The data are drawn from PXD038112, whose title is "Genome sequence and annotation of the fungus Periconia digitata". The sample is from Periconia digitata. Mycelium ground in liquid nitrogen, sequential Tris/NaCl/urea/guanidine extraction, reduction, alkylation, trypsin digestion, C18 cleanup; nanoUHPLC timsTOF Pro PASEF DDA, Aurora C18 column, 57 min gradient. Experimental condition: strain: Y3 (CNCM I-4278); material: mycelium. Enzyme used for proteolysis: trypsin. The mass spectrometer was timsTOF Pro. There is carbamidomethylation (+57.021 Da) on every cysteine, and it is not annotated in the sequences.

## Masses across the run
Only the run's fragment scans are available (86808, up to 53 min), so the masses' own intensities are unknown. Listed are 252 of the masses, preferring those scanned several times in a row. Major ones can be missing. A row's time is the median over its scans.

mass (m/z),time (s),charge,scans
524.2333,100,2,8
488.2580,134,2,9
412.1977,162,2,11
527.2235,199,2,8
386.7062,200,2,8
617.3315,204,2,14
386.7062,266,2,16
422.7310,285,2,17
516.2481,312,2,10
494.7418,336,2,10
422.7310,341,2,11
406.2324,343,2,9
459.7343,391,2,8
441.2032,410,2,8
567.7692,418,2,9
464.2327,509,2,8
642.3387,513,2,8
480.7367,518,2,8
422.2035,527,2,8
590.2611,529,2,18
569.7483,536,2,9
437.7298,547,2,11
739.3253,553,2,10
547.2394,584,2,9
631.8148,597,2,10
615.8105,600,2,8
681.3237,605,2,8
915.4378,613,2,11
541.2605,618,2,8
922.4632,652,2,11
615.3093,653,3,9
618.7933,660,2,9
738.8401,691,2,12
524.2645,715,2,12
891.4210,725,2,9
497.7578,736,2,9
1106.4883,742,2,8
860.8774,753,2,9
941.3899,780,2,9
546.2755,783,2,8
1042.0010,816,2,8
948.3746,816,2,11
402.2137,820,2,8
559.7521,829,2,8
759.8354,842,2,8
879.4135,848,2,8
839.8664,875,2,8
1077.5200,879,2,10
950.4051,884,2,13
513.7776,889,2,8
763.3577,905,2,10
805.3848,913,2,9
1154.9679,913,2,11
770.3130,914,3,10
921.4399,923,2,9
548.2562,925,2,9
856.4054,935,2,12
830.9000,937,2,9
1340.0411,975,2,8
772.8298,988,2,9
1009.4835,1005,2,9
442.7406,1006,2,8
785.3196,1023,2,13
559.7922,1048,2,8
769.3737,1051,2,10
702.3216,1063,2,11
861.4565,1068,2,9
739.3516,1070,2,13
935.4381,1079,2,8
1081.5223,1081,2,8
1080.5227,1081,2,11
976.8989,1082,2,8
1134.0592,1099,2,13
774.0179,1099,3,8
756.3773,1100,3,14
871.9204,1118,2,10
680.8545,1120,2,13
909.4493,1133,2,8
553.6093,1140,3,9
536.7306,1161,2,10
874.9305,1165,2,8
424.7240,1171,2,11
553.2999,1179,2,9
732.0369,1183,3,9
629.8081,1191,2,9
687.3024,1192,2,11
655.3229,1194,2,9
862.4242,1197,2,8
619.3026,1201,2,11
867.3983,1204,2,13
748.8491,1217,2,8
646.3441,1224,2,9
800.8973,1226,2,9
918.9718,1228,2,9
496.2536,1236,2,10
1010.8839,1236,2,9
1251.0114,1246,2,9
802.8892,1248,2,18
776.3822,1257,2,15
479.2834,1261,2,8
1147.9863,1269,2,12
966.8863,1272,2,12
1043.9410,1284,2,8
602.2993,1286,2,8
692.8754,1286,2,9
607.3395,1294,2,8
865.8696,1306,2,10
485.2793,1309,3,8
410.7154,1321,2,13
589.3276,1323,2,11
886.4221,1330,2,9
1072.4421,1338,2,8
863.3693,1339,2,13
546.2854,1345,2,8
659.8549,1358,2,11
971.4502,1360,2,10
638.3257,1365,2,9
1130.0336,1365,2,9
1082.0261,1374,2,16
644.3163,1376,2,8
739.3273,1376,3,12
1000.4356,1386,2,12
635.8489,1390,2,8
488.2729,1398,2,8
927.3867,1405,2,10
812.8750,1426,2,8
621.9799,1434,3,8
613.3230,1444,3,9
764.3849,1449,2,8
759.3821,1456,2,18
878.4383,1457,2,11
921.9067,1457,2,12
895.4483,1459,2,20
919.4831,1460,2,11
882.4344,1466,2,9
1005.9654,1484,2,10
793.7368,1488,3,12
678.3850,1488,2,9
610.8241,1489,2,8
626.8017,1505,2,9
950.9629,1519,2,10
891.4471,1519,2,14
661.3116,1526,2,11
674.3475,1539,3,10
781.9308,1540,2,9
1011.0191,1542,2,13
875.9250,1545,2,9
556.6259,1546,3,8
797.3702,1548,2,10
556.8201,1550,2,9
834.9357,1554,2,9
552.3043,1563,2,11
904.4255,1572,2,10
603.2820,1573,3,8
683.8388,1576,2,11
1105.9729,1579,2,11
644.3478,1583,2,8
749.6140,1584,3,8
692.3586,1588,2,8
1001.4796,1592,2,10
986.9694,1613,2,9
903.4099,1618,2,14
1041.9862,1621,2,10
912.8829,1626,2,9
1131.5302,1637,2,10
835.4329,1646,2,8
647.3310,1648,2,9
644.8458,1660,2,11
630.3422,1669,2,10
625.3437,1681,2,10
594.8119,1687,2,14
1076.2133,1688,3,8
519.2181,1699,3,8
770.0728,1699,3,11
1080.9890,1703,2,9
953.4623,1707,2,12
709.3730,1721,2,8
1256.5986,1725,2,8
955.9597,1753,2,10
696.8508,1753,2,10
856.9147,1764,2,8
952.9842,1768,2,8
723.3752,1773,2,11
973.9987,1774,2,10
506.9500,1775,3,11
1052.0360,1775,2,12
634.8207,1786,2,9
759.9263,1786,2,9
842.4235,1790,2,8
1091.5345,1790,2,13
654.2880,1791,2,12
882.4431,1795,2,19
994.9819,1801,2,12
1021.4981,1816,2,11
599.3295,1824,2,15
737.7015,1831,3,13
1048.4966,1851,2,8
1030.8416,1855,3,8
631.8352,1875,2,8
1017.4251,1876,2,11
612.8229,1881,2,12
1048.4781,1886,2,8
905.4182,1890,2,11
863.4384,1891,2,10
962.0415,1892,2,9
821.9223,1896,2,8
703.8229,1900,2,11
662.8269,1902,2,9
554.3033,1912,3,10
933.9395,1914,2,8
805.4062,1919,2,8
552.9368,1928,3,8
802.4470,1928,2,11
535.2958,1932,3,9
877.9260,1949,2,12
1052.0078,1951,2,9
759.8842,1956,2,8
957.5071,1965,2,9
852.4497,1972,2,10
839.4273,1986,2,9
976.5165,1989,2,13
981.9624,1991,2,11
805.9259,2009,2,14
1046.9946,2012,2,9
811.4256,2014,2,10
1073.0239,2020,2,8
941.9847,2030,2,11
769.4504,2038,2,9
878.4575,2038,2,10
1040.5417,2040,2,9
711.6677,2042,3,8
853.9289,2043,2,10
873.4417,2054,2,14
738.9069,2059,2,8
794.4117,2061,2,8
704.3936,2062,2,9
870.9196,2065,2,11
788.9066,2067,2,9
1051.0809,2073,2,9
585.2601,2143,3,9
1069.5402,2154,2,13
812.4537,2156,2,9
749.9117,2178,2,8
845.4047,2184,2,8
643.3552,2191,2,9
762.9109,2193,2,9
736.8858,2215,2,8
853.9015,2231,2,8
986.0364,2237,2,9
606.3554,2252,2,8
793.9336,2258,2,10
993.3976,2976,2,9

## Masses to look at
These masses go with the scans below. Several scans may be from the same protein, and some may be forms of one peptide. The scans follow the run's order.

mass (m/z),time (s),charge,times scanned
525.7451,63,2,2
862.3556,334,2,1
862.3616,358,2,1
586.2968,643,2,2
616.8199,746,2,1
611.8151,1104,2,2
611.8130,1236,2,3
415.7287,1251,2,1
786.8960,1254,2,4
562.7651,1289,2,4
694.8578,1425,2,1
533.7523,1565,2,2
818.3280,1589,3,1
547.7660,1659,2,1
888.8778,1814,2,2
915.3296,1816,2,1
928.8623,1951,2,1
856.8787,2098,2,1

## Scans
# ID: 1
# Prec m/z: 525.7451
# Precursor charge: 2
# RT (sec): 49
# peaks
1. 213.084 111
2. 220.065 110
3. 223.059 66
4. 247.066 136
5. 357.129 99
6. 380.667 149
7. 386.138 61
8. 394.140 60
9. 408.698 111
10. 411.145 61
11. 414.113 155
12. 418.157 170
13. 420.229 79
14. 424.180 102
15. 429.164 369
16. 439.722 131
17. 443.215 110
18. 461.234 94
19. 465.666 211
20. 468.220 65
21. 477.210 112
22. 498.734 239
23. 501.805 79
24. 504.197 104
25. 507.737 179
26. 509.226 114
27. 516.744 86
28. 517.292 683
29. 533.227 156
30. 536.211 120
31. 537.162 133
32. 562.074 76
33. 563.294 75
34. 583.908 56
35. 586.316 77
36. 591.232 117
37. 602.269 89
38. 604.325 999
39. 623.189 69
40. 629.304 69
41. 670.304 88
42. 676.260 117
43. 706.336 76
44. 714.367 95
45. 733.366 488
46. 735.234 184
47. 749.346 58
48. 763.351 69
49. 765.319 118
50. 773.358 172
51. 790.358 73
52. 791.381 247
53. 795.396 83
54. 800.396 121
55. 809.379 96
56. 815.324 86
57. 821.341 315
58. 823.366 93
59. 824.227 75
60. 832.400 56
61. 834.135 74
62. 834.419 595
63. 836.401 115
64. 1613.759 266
Best hit: ESTESPSSVK - 95%
From: Protein phosphatase 2C homolog 2 (PDIGIT_LOCUS11395, A0A9W4XNR0)
Marked peaks:
y5	517.292
y6	604.325
y7	733.366
y8	834.419
y9²⁺	461.234
y6-H2O	586.316
y8-H2O²⁺	408.698
b4-H2O	429.164
prec-H2O²⁺	516.744

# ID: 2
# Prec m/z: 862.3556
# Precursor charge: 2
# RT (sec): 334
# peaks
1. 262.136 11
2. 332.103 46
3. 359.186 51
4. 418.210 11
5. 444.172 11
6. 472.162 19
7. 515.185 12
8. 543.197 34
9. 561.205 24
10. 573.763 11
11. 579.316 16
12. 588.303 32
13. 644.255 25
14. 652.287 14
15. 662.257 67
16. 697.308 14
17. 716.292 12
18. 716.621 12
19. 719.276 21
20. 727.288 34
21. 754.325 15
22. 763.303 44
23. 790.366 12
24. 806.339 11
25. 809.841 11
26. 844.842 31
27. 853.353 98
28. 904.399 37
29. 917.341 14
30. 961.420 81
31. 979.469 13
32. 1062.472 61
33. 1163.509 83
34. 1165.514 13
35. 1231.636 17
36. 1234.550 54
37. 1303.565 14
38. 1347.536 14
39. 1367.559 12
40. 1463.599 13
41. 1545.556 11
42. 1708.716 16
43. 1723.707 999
Best hit: SEDASATTGNDSTQPDK - 99%
From: Protein phosphatase 2C homolog 2 (PDIGIT_LOCUS11395, A0A9W4XNR0)
Marked peaks:
y2	262.136
y3	359.186
y5	588.303
y7	790.366
y8	904.399
y9	961.420
y10	1062.472
y11	1163.509
y12	1234.550
y15²⁺	754.325
b3	332.103
b6	561.205
b7	662.257
b8	763.303
y13-H2O	1303.565
y13-H2O²⁺	652.287
y16-H2O²⁺	809.841
b5-H2O	472.162
b6-H2O	543.197
b7-H2O	644.255
b10-NH3	917.341
b14-H2O	1347.536
prec-H2O²⁺	853.353
prec	1723.707

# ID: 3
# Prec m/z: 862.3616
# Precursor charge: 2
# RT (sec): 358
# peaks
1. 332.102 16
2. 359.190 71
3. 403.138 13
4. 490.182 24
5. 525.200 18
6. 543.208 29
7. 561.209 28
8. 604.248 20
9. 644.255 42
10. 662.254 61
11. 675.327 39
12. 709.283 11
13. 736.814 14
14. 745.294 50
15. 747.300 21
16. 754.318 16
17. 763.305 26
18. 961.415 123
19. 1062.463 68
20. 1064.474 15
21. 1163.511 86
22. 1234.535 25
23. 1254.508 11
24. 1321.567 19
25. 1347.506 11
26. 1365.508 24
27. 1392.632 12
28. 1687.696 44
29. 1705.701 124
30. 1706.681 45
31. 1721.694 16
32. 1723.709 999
Same precursor as scan 2 and at about the same time. Recurring here: scan 2's b7, b8, y3, y9, y10, y11, y12 and y15²⁺.
Best hit: SEDASATTGNDSTQPDK - 99%
From: Protein phosphatase 2C homolog 2 (PDIGIT_LOCUS11395, A0A9W4XNR0)
Marked peaks:
y3	359.190
y6	675.327
y9	961.415
y10	1062.463
y11	1163.511
y12	1234.535
y13	1321.567
y14	1392.632
y15²⁺	754.318
b3	332.102
b4	403.138
b5	490.182
b6	561.209
b7	662.254
b8	763.305
b14	1365.508
b6-H2O	543.208
b7-H2O	644.255
b8-H2O	745.294
b14-H2O	1347.506
prec	1723.709

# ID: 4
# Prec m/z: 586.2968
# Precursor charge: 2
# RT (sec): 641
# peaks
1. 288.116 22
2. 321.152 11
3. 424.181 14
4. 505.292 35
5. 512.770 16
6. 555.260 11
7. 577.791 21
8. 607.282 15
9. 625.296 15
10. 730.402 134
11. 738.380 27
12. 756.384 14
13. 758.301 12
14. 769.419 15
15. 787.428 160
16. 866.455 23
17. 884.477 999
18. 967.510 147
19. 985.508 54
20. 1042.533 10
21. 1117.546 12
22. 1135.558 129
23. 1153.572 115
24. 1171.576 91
Best hit: EGTPGPQSGTLK - 90%
From: Protein phosphatase 2C homolog 2 (PDIGIT_LOCUS11395, A0A9W4XNR0)
Marked peaks:
y5	505.292
y7	730.402
y8	787.428
y9	884.477
y10	985.508
y11	1042.533
b3	288.116
y8-H2O	769.419
y9-H2O	866.455
y10-H2O	967.510
y11-H2O²⁺	512.770
b5-H2O	424.181
prec-NH3²⁺	577.791
prec	1171.576

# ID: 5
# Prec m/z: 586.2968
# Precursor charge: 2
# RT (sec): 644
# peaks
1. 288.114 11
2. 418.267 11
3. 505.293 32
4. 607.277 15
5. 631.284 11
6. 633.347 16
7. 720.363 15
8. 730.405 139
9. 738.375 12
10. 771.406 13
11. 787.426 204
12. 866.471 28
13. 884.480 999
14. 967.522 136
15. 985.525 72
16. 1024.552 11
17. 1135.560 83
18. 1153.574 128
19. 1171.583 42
Same precursor as scan 4 and at about the same time. Shared peaks include that scan's b3, y5, y7, y8, y9 and y10.
Best hit: EGTPGPQSGTLK - 99%
From: Protein phosphatase 2C homolog 2 (PDIGIT_LOCUS11395, A0A9W4XNR0)
Marked peaks:
y4	418.267
y5	505.293
y6	633.347
y7	730.405
y8	787.426
y9	884.480
y10	985.525
b3	288.114
y9-H2O	866.471
y10-H2O	967.522
y11-H2O	1024.552
prec	1171.583

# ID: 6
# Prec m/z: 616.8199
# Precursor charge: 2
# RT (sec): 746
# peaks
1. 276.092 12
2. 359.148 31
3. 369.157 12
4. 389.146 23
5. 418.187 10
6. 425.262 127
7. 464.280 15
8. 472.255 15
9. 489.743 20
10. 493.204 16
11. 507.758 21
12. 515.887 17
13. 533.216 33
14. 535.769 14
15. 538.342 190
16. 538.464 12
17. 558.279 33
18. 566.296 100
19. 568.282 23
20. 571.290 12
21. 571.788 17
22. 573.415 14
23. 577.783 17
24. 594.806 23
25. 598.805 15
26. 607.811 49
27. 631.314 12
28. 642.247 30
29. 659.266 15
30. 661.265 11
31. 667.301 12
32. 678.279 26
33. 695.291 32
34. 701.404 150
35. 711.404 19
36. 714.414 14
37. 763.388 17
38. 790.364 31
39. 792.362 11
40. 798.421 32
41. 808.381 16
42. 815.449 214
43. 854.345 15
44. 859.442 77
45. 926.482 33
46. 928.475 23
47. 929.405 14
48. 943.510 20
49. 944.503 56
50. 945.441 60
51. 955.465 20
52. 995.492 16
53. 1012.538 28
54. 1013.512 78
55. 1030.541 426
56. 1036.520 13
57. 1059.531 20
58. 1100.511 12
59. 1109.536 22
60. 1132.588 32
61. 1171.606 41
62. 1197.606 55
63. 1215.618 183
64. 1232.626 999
Best hit: TTSQNYIHIR - 99%
From: SUI1 domain-containing protein (PDIGIT_LOCUS11993, A0A9W4XY14)
Marked peaks:
y3	425.262
y4	538.342
y5	701.404
y6	815.449
y7	943.510
y7²⁺	472.255
y8	1030.541
y9²⁺	566.296
b4	418.187
b6	695.291
b7	808.381
b8	945.441
y6-NH3	798.421
y7-NH3	926.482
y8-H2O	1012.538
y8-NH3	1013.512
b6-NH3	678.279
b7-H2O	790.364
a6	667.301
prec-H2O²⁺	607.811
prec	1232.626
internal-SQNY	493.204

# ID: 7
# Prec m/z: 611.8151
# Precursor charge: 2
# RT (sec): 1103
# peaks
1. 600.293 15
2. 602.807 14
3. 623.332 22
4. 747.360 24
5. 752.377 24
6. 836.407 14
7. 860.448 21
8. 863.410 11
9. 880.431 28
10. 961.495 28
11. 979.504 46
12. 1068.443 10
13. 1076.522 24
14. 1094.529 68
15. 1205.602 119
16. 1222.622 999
Best hit: KDVQEFLTDK - 99%
From: SUI1 domain-containing protein (PDIGIT_LOCUS11993, A0A9W4XY14)
Marked peaks:
y5	623.332
y6	752.377
y7	880.431
y8	979.504
y9	1094.529
b5	600.293
b6	747.360
b7	860.448
b8	961.495
b9	1076.522
y7-NH3	863.410
prec-H2O²⁺	602.807
prec	1222.622

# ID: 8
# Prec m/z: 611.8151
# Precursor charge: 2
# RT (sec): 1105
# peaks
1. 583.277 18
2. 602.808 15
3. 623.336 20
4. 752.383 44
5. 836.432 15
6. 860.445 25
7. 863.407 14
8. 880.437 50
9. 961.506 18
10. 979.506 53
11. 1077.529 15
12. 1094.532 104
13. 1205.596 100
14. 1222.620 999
The same precursor as scan 7 and at about the same time. Recurring here: that scan's b7, b8, y5, y6, y7, y8 and y9.
Best hit: KDVQEFLTDK - 99%
From: SUI1 domain-containing protein (PDIGIT_LOCUS11993, A0A9W4XY14)
Marked peaks:
y5	623.336
y6	752.383
y7	880.437
y8	979.506
y9	1094.532
b7	860.445
b8	961.506
y7-NH3	863.407
b5-NH3	583.277
prec-H2O²⁺	602.808
prec	1222.620

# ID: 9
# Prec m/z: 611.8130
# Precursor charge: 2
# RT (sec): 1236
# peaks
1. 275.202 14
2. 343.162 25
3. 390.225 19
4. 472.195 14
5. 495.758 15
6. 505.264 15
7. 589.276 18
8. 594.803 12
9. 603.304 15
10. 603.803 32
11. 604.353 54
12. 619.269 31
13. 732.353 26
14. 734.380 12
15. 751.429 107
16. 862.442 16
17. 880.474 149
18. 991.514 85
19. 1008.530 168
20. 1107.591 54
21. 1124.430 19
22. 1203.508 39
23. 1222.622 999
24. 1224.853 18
Best hit: DVQEFLTDKK - 99%
From: SUI1 domain-containing protein (PDIGIT_LOCUS11993, A0A9W4XY14)
Marked peaks:
y2	275.202
y6	751.429
y7	880.474
y8	1008.530
y9	1107.591
b3	343.162
b4	472.195
b5	619.269
b6	732.353
y8-NH3	991.514
y8-H2O²⁺	495.758
prec-NH3²⁺	603.304
prec	1222.622

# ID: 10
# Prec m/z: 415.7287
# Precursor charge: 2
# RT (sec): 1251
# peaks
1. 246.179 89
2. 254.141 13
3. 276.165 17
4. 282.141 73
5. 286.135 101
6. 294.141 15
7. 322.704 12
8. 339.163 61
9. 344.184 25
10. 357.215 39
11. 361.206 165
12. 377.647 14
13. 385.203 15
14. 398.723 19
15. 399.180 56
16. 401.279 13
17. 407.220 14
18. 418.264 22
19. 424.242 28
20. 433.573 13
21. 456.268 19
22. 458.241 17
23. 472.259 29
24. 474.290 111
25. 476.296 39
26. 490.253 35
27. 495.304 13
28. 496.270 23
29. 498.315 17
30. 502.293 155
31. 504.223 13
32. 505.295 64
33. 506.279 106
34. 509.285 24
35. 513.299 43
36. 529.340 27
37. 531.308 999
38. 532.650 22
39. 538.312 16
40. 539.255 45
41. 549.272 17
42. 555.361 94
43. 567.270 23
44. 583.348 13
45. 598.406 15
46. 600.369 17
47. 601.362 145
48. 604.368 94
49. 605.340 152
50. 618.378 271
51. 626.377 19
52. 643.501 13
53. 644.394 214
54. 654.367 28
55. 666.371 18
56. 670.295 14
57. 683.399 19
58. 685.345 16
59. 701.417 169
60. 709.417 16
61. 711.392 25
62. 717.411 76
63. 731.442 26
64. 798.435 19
Best hit: EGLGLDVK - 98%
From: SUI1 domain-containing protein (PDIGIT_LOCUS11993, A0A9W4XY14)
Marked peaks:
y2	246.179
y3	361.206
y4	474.290
y5	531.308
y6	644.394
y6²⁺	322.704
y7	701.417
y3-NH3	344.184
y5-H2O	513.299
y6-H2O	626.377
y7-H2O	683.399
b3-H2O	282.141
b4-H2O	339.163
b6-H2O	567.270
prec-NH3²⁺	407.220
internal-GLDV	385.203

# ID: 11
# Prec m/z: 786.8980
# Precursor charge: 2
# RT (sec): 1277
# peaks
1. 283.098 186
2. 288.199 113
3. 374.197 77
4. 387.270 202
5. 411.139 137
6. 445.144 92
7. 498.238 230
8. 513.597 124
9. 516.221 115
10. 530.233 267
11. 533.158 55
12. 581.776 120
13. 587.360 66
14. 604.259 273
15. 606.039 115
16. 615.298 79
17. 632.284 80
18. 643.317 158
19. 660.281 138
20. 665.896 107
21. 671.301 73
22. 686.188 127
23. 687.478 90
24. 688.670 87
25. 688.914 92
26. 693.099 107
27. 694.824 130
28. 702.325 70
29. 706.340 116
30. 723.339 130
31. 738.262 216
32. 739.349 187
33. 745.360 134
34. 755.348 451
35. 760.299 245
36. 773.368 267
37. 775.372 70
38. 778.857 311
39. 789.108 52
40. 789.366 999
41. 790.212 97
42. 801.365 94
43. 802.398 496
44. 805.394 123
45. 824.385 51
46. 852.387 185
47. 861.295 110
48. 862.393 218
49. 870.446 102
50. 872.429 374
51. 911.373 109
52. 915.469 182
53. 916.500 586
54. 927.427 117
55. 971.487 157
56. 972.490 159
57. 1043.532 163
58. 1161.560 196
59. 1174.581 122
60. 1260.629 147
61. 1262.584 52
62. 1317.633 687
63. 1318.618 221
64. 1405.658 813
Best hit: no confident match

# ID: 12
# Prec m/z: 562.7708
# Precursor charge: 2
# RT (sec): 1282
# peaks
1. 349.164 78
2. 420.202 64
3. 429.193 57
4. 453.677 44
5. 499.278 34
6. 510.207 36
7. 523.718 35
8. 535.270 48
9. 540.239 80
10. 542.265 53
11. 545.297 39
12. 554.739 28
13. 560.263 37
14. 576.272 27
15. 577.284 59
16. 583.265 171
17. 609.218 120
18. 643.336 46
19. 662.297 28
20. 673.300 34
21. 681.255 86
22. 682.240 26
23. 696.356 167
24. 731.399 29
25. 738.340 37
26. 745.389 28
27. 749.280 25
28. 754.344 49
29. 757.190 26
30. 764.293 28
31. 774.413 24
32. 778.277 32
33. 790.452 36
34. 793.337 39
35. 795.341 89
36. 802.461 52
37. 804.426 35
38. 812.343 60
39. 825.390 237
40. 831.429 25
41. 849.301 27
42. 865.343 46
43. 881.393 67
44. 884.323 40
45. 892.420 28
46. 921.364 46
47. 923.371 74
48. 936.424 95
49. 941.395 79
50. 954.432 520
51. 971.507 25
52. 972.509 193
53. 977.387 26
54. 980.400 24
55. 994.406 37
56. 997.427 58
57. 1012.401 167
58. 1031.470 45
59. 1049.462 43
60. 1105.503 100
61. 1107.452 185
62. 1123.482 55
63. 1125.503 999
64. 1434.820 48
Best hit: GIEEIYADSK - 99%
From: Uncharacterized protein (PDIGIT_LOCUS11853, A0A9W4XNT0)
Marked peaks:
y3	349.164
y4	420.202
y5	583.265
y7	825.390
y8	954.432
b4	429.193
y8-H2O	936.424

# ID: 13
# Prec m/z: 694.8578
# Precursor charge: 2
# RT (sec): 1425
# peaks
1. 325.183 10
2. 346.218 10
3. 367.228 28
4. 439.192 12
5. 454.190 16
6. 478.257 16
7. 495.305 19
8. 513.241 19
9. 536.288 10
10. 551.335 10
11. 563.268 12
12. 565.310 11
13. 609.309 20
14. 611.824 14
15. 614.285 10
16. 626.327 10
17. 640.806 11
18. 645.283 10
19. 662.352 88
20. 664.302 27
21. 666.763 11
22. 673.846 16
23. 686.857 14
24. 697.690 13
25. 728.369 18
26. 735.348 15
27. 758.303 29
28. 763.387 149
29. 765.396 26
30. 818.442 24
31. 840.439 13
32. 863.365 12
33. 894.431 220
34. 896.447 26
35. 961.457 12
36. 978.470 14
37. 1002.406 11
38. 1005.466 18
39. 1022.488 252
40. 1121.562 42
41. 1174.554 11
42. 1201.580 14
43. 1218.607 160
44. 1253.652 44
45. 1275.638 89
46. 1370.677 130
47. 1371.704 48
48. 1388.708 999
Best hit: LGPVQMTTDTAVR - 99%
From: Uncharacterized protein (PDIGIT_LOCUS11853, A0A9W4XNT0)
Marked peaks:
y6	662.352
y7	763.387
y8	894.431
y9	1022.488
y10	1121.562
y11	1218.607
y12	1275.638
b4	367.228
b6	626.327
y9-NH3	1005.466
y11-NH3	1201.580
b5-NH3	478.257
b6-NH3	609.309
prec	1388.708
internal-PVQ	325.183

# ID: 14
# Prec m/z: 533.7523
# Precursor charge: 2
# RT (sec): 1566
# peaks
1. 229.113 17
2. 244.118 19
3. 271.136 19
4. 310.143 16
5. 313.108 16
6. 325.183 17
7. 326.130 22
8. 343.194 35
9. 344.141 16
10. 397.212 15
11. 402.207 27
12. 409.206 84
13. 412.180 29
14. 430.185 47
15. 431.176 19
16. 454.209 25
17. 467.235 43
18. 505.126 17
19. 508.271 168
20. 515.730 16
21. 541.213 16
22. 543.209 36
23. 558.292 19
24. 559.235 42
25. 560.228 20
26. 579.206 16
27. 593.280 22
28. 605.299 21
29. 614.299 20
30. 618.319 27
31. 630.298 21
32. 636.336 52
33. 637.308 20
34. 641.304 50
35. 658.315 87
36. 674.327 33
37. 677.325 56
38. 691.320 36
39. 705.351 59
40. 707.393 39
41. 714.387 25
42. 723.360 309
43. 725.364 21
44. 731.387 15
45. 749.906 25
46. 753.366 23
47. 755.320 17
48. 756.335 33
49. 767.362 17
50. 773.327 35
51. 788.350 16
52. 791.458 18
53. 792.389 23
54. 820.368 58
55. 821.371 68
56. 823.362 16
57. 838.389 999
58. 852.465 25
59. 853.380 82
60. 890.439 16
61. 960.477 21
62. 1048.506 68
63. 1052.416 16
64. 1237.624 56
Best hit: DLDSQVDKF - 99%
From: Protein phosphatase 2C homolog 2 (PDIGIT_LOCUS11395, A0A9W4XNR0)
Marked peaks:
y3	409.206
y4	508.271
y5	636.336
y6	723.360
y7	838.389
b2	229.113
b3	344.141
b4	431.176
b5	559.235
b6	658.315
b7	773.327
y5-H2O	618.319
y6-H2O	705.351
y7-H2O	820.368
y7-NH3	821.371
y8-H2O²⁺	467.235
b3-H2O	326.130
b5-H2O	541.213
b7-H2O	755.320
internal-VDK	343.194

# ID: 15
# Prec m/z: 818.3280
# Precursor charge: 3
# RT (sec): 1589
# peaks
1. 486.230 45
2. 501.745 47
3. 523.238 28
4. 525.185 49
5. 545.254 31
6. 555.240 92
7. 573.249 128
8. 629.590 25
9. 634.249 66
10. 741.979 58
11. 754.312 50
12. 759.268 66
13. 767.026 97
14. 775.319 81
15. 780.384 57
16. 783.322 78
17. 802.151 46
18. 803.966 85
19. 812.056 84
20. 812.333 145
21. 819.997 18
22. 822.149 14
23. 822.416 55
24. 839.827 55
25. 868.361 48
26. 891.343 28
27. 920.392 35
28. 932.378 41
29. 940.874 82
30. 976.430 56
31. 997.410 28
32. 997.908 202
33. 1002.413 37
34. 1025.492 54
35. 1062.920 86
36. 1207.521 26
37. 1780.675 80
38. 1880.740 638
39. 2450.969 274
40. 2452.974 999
Best hit: GDGTEITTEAPDSEMFDHEEDK - 60%
From: Protein phosphatase 2C homolog 2 (PDIGIT_LOCUS11395, A0A9W4XNR0), if the peptide is right
Marked peaks:
y14²⁺	839.827
y16	1880.740
y16²⁺	940.874
y17²⁺	997.410
y19³⁺	741.979
b6	573.249
b6-H2O	555.240
a6	545.254
prec-H2O³⁺	812.333
prec	2452.974

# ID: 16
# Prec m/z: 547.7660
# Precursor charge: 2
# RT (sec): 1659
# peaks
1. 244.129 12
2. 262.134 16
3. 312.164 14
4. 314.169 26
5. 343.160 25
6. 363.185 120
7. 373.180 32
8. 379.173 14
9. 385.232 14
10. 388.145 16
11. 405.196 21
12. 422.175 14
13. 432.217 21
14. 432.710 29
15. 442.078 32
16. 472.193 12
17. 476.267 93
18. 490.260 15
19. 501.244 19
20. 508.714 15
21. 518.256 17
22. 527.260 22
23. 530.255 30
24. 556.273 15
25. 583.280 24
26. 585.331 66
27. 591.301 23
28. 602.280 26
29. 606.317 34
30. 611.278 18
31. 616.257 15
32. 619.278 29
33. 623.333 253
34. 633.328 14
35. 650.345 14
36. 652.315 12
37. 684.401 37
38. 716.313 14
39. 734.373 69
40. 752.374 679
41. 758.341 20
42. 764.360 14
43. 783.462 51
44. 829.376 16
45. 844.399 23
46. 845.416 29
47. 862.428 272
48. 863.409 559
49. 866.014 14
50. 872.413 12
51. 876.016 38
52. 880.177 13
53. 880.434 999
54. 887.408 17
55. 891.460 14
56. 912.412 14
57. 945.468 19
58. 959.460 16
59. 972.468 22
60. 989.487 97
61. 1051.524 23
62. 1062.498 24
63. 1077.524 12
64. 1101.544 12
Relative to scan 9, the neutral mass is about 128.09 Da lighter. Recurring here: that scan's b3, b4 and b5. Moved by the same mass: that scan's y6 to 623.333 (y5 here), y7 to 752.374 (y6 here), y8 to 880.434 (y7 here).
Best hit: DVQEFLTDK - 99%
From: SUI1 domain-containing protein (PDIGIT_LOCUS11993, A0A9W4XY14)
Marked peaks:
y2	262.134
y3	363.185
y4	476.267
y5	623.333
y6	752.374
y7	880.434
y8²⁺	490.260
b3	343.160
b4	472.193
b5	619.278
y2-H2O	244.129
y5-NH3	606.317
y6-H2O	734.373
y7-H2O	862.428
y7-NH3	863.409
y7-NH3²⁺	432.217
internal-QEFL	518.256

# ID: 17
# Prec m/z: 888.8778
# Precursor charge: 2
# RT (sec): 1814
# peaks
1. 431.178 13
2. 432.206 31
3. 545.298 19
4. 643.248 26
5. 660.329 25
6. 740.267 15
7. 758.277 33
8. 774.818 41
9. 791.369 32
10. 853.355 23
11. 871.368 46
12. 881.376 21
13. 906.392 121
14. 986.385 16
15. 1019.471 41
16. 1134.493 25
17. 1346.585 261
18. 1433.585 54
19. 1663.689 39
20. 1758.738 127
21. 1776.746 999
Best hit: IDDSPDDIDMDLEQR - 99%
From: Protein phosphatase 2C homolog 2 (PDIGIT_LOCUS11395, A0A9W4XNR0)
Marked peaks:
y4	545.298
y5	660.329
y6	791.369
y7	906.392
y8	1019.471
y9	1134.493
y11	1346.585
y12	1433.585
y13²⁺	774.818
y14	1663.689
b4	431.178
b6	643.248
b7	758.277
b8	871.368
b9	986.385
b7-H2O	740.267
b8-H2O	853.355
prec	1776.746

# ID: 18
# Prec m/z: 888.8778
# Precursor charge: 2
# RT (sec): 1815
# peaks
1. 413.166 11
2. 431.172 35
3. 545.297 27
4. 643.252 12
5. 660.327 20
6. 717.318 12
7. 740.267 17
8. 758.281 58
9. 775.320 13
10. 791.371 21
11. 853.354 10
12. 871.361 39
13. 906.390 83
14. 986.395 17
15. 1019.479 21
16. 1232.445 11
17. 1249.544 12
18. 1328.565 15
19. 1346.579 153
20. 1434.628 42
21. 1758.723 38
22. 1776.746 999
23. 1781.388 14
The same precursor as scan 17 and at about the same time. Recurring here: scan 17's b8, b9, y4, y5, y6, y7, y8 and y11.
Best hit: IDDSPDDIDMDLEQR - 99%
From: Protein phosphatase 2C homolog 2 (PDIGIT_LOCUS11395, A0A9W4XNR0)
Marked peaks:
y4	545.297
y5	660.327
y6	791.371
y7	906.390
y8	1019.479
y10	1249.544
y11	1346.579
y12²⁺	717.318
b4	431.172
b6	643.252
b7	758.281
b8	871.361
b9	986.395
b11	1232.445
y11-H2O	1328.565
b4-H2O	413.166
b7-H2O	740.267
b8-H2O	853.354
prec	1776.746

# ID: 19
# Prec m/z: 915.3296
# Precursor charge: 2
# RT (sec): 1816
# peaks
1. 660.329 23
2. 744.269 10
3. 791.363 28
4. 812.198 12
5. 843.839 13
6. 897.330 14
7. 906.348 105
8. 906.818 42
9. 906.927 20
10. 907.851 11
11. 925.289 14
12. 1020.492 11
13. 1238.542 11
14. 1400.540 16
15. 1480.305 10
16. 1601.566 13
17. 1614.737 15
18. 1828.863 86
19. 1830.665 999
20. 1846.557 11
Best hit: IDDSPDDIDMDLEQR + an iron(III) ion in place of three protons (+52.911 Da) (site open) - 40%
From: Protein phosphatase 2C homolog 2 (PDIGIT_LOCUS11395, A0A9W4XNR0), if the peptide is right
Marked peaks:
y5	660.329
y6	791.363
y13	1601.566
prec-H2O²⁺	906.348
prec-NH3²⁺	906.818

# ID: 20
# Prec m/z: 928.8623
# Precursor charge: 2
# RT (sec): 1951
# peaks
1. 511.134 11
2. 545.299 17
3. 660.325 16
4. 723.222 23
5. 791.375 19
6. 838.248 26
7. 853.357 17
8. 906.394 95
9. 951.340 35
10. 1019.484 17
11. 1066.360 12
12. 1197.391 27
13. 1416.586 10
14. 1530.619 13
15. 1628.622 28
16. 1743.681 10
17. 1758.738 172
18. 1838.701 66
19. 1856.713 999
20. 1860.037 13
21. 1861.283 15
Compared with scan 17, this peptide measures about 79.97 Da heavier. The peaks in common include that scan's y4, y5, y6, y7 and y8. Shifted by that mass: that scan's b4 to 511.134, b6 to 723.222, b7 to 838.248, b8 to 951.340, b9 to 1066.360.
Best hit: IDDS[Phospho]PDDIDMDLEQR - 90%
From: Protein phosphatase 2C homolog 2 (PDIGIT_LOCUS11395, A0A9W4XNR0)
Marked peaks:
y4	545.299
y5	660.325
y6	791.375
y7	906.394
y8	1019.484
y13	1628.622
b4	511.134
b6	723.222
b7	838.248
b8	951.340
b9	1066.360
b10	1197.391
y13-H3PO4	1530.619
b8-H3PO4	853.357
prec	1856.713

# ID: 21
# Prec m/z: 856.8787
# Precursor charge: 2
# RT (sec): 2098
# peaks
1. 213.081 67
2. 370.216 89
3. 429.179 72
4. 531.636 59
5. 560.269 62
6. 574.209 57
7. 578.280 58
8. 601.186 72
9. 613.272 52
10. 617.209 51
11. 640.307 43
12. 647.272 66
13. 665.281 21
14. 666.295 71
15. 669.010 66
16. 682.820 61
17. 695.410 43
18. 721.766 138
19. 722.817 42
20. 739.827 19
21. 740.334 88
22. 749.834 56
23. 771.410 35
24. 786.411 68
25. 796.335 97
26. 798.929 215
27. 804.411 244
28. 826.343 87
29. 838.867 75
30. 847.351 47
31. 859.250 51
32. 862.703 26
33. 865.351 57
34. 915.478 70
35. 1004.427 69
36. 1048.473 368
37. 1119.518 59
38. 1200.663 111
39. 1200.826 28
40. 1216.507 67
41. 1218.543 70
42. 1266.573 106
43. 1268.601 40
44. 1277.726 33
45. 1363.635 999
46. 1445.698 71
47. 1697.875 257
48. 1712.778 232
Best hit: SFDPFAEAEDSVGDVK - 65%
From: SUI1 domain-containing protein (PDIGIT_LOCUS11993, A0A9W4XY14), if the peptide is right
Marked peaks:
y10	1048.473
y11	1119.518
y11²⁺	560.269
y12	1266.573
y13	1363.635
y14²⁺	739.827
b6	665.281
b8	865.351
b4-H2O	429.179
b6-H2O	647.272
b8-H2O	847.351

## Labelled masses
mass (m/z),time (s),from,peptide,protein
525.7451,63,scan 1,ESTESPSSVK,Protein phosphatase 2C homolog 2 (A0A9W4XNR0)
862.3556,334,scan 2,SEDASATTGNDSTQPDK,Protein phosphatase 2C homolog 2 (A0A9W4XNR0)
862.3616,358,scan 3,SEDASATTGNDSTQPDK,Protein phosphatase 2C homolog 2 (A0A9W4XNR0)
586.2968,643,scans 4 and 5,EGTPGPQSGTLK,Protein phosphatase 2C homolog 2 (A0A9W4XNR0)
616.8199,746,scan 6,TTSQNYIHIR,SUI1 domain-containing protein (A0A9W4XY14)
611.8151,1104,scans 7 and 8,KDVQEFLTDK,SUI1 domain-containing protein (A0A9W4XY14)
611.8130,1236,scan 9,DVQEFLTDKK,SUI1 domain-containing protein (A0A9W4XY14)
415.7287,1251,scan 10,EGLGLDVK,SUI1 domain-containing protein (A0A9W4XY14)
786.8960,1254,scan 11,unassigned,-
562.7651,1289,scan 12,GIEEIYADSK,Uncharacterized protein (A0A9W4XNT0)
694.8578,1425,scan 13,LGPVQMTTDTAVR,Uncharacterized protein (A0A9W4XNT0)
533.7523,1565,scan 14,DLDSQVDKF,Protein phosphatase 2C homolog 2 (A0A9W4XNR0)
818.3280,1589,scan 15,GDGTEITTEAPDSEMFDHEEDK (uncertain),"Protein phosphatase 2C homolog 2 (A0A9W4XNR0), if the peptide is right"
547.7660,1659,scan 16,DVQEFLTDK,SUI1 domain-containing protein (A0A9W4XY14)
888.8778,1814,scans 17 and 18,IDDSPDDIDMDLEQR,Protein phosphatase 2C homolog 2 (A0A9W4XNR0)
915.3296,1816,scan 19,IDDSPDDIDMDLEQR with an iron(III) ion in place of three protons (+52.911 Da) (unlocalised) (only a guess),"Protein phosphatase 2C homolog 2 (A0A9W4XNR0), if the peptide is right"
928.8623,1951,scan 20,IDDS[Phospho]PDDIDMDLEQR,Protein phosphatase 2C homolog 2 (A0A9W4XNR0)
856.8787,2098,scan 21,SFDPFAEAEDSVGDVK (uncertain),"SUI1 domain-containing protein (A0A9W4XY14), if the peptide is right"

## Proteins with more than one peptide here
- Scans 1, 2, 3, 4, 5, 14, 17, 18 and 20: 5 peptides of Protein phosphatase 2C homolog 2 (PDIGIT_LOCUS11395, A0A9W4XNR0). These scans cover residues 336-350, 387-395, 407-428 and 432-448 of its 458 residues. Scans 15 and 19 may belong here too.
- Scans 6, 7, 8, 9, 10 and 16: 5 peptides of SUI1 domain-containing protein (PDIGIT_LOCUS11993, A0A9W4XY14). These scans cover residues 26-35 and 92-110 of its 117 residues. Scan 21 may belong here too.
- Scans 12 and 13: 2 peptides of Uncharacterized protein (PDIGIT_LOCUS11853, A0A9W4XNT0). These scans cover residues 70-79 and 126-138 of its 217 residues.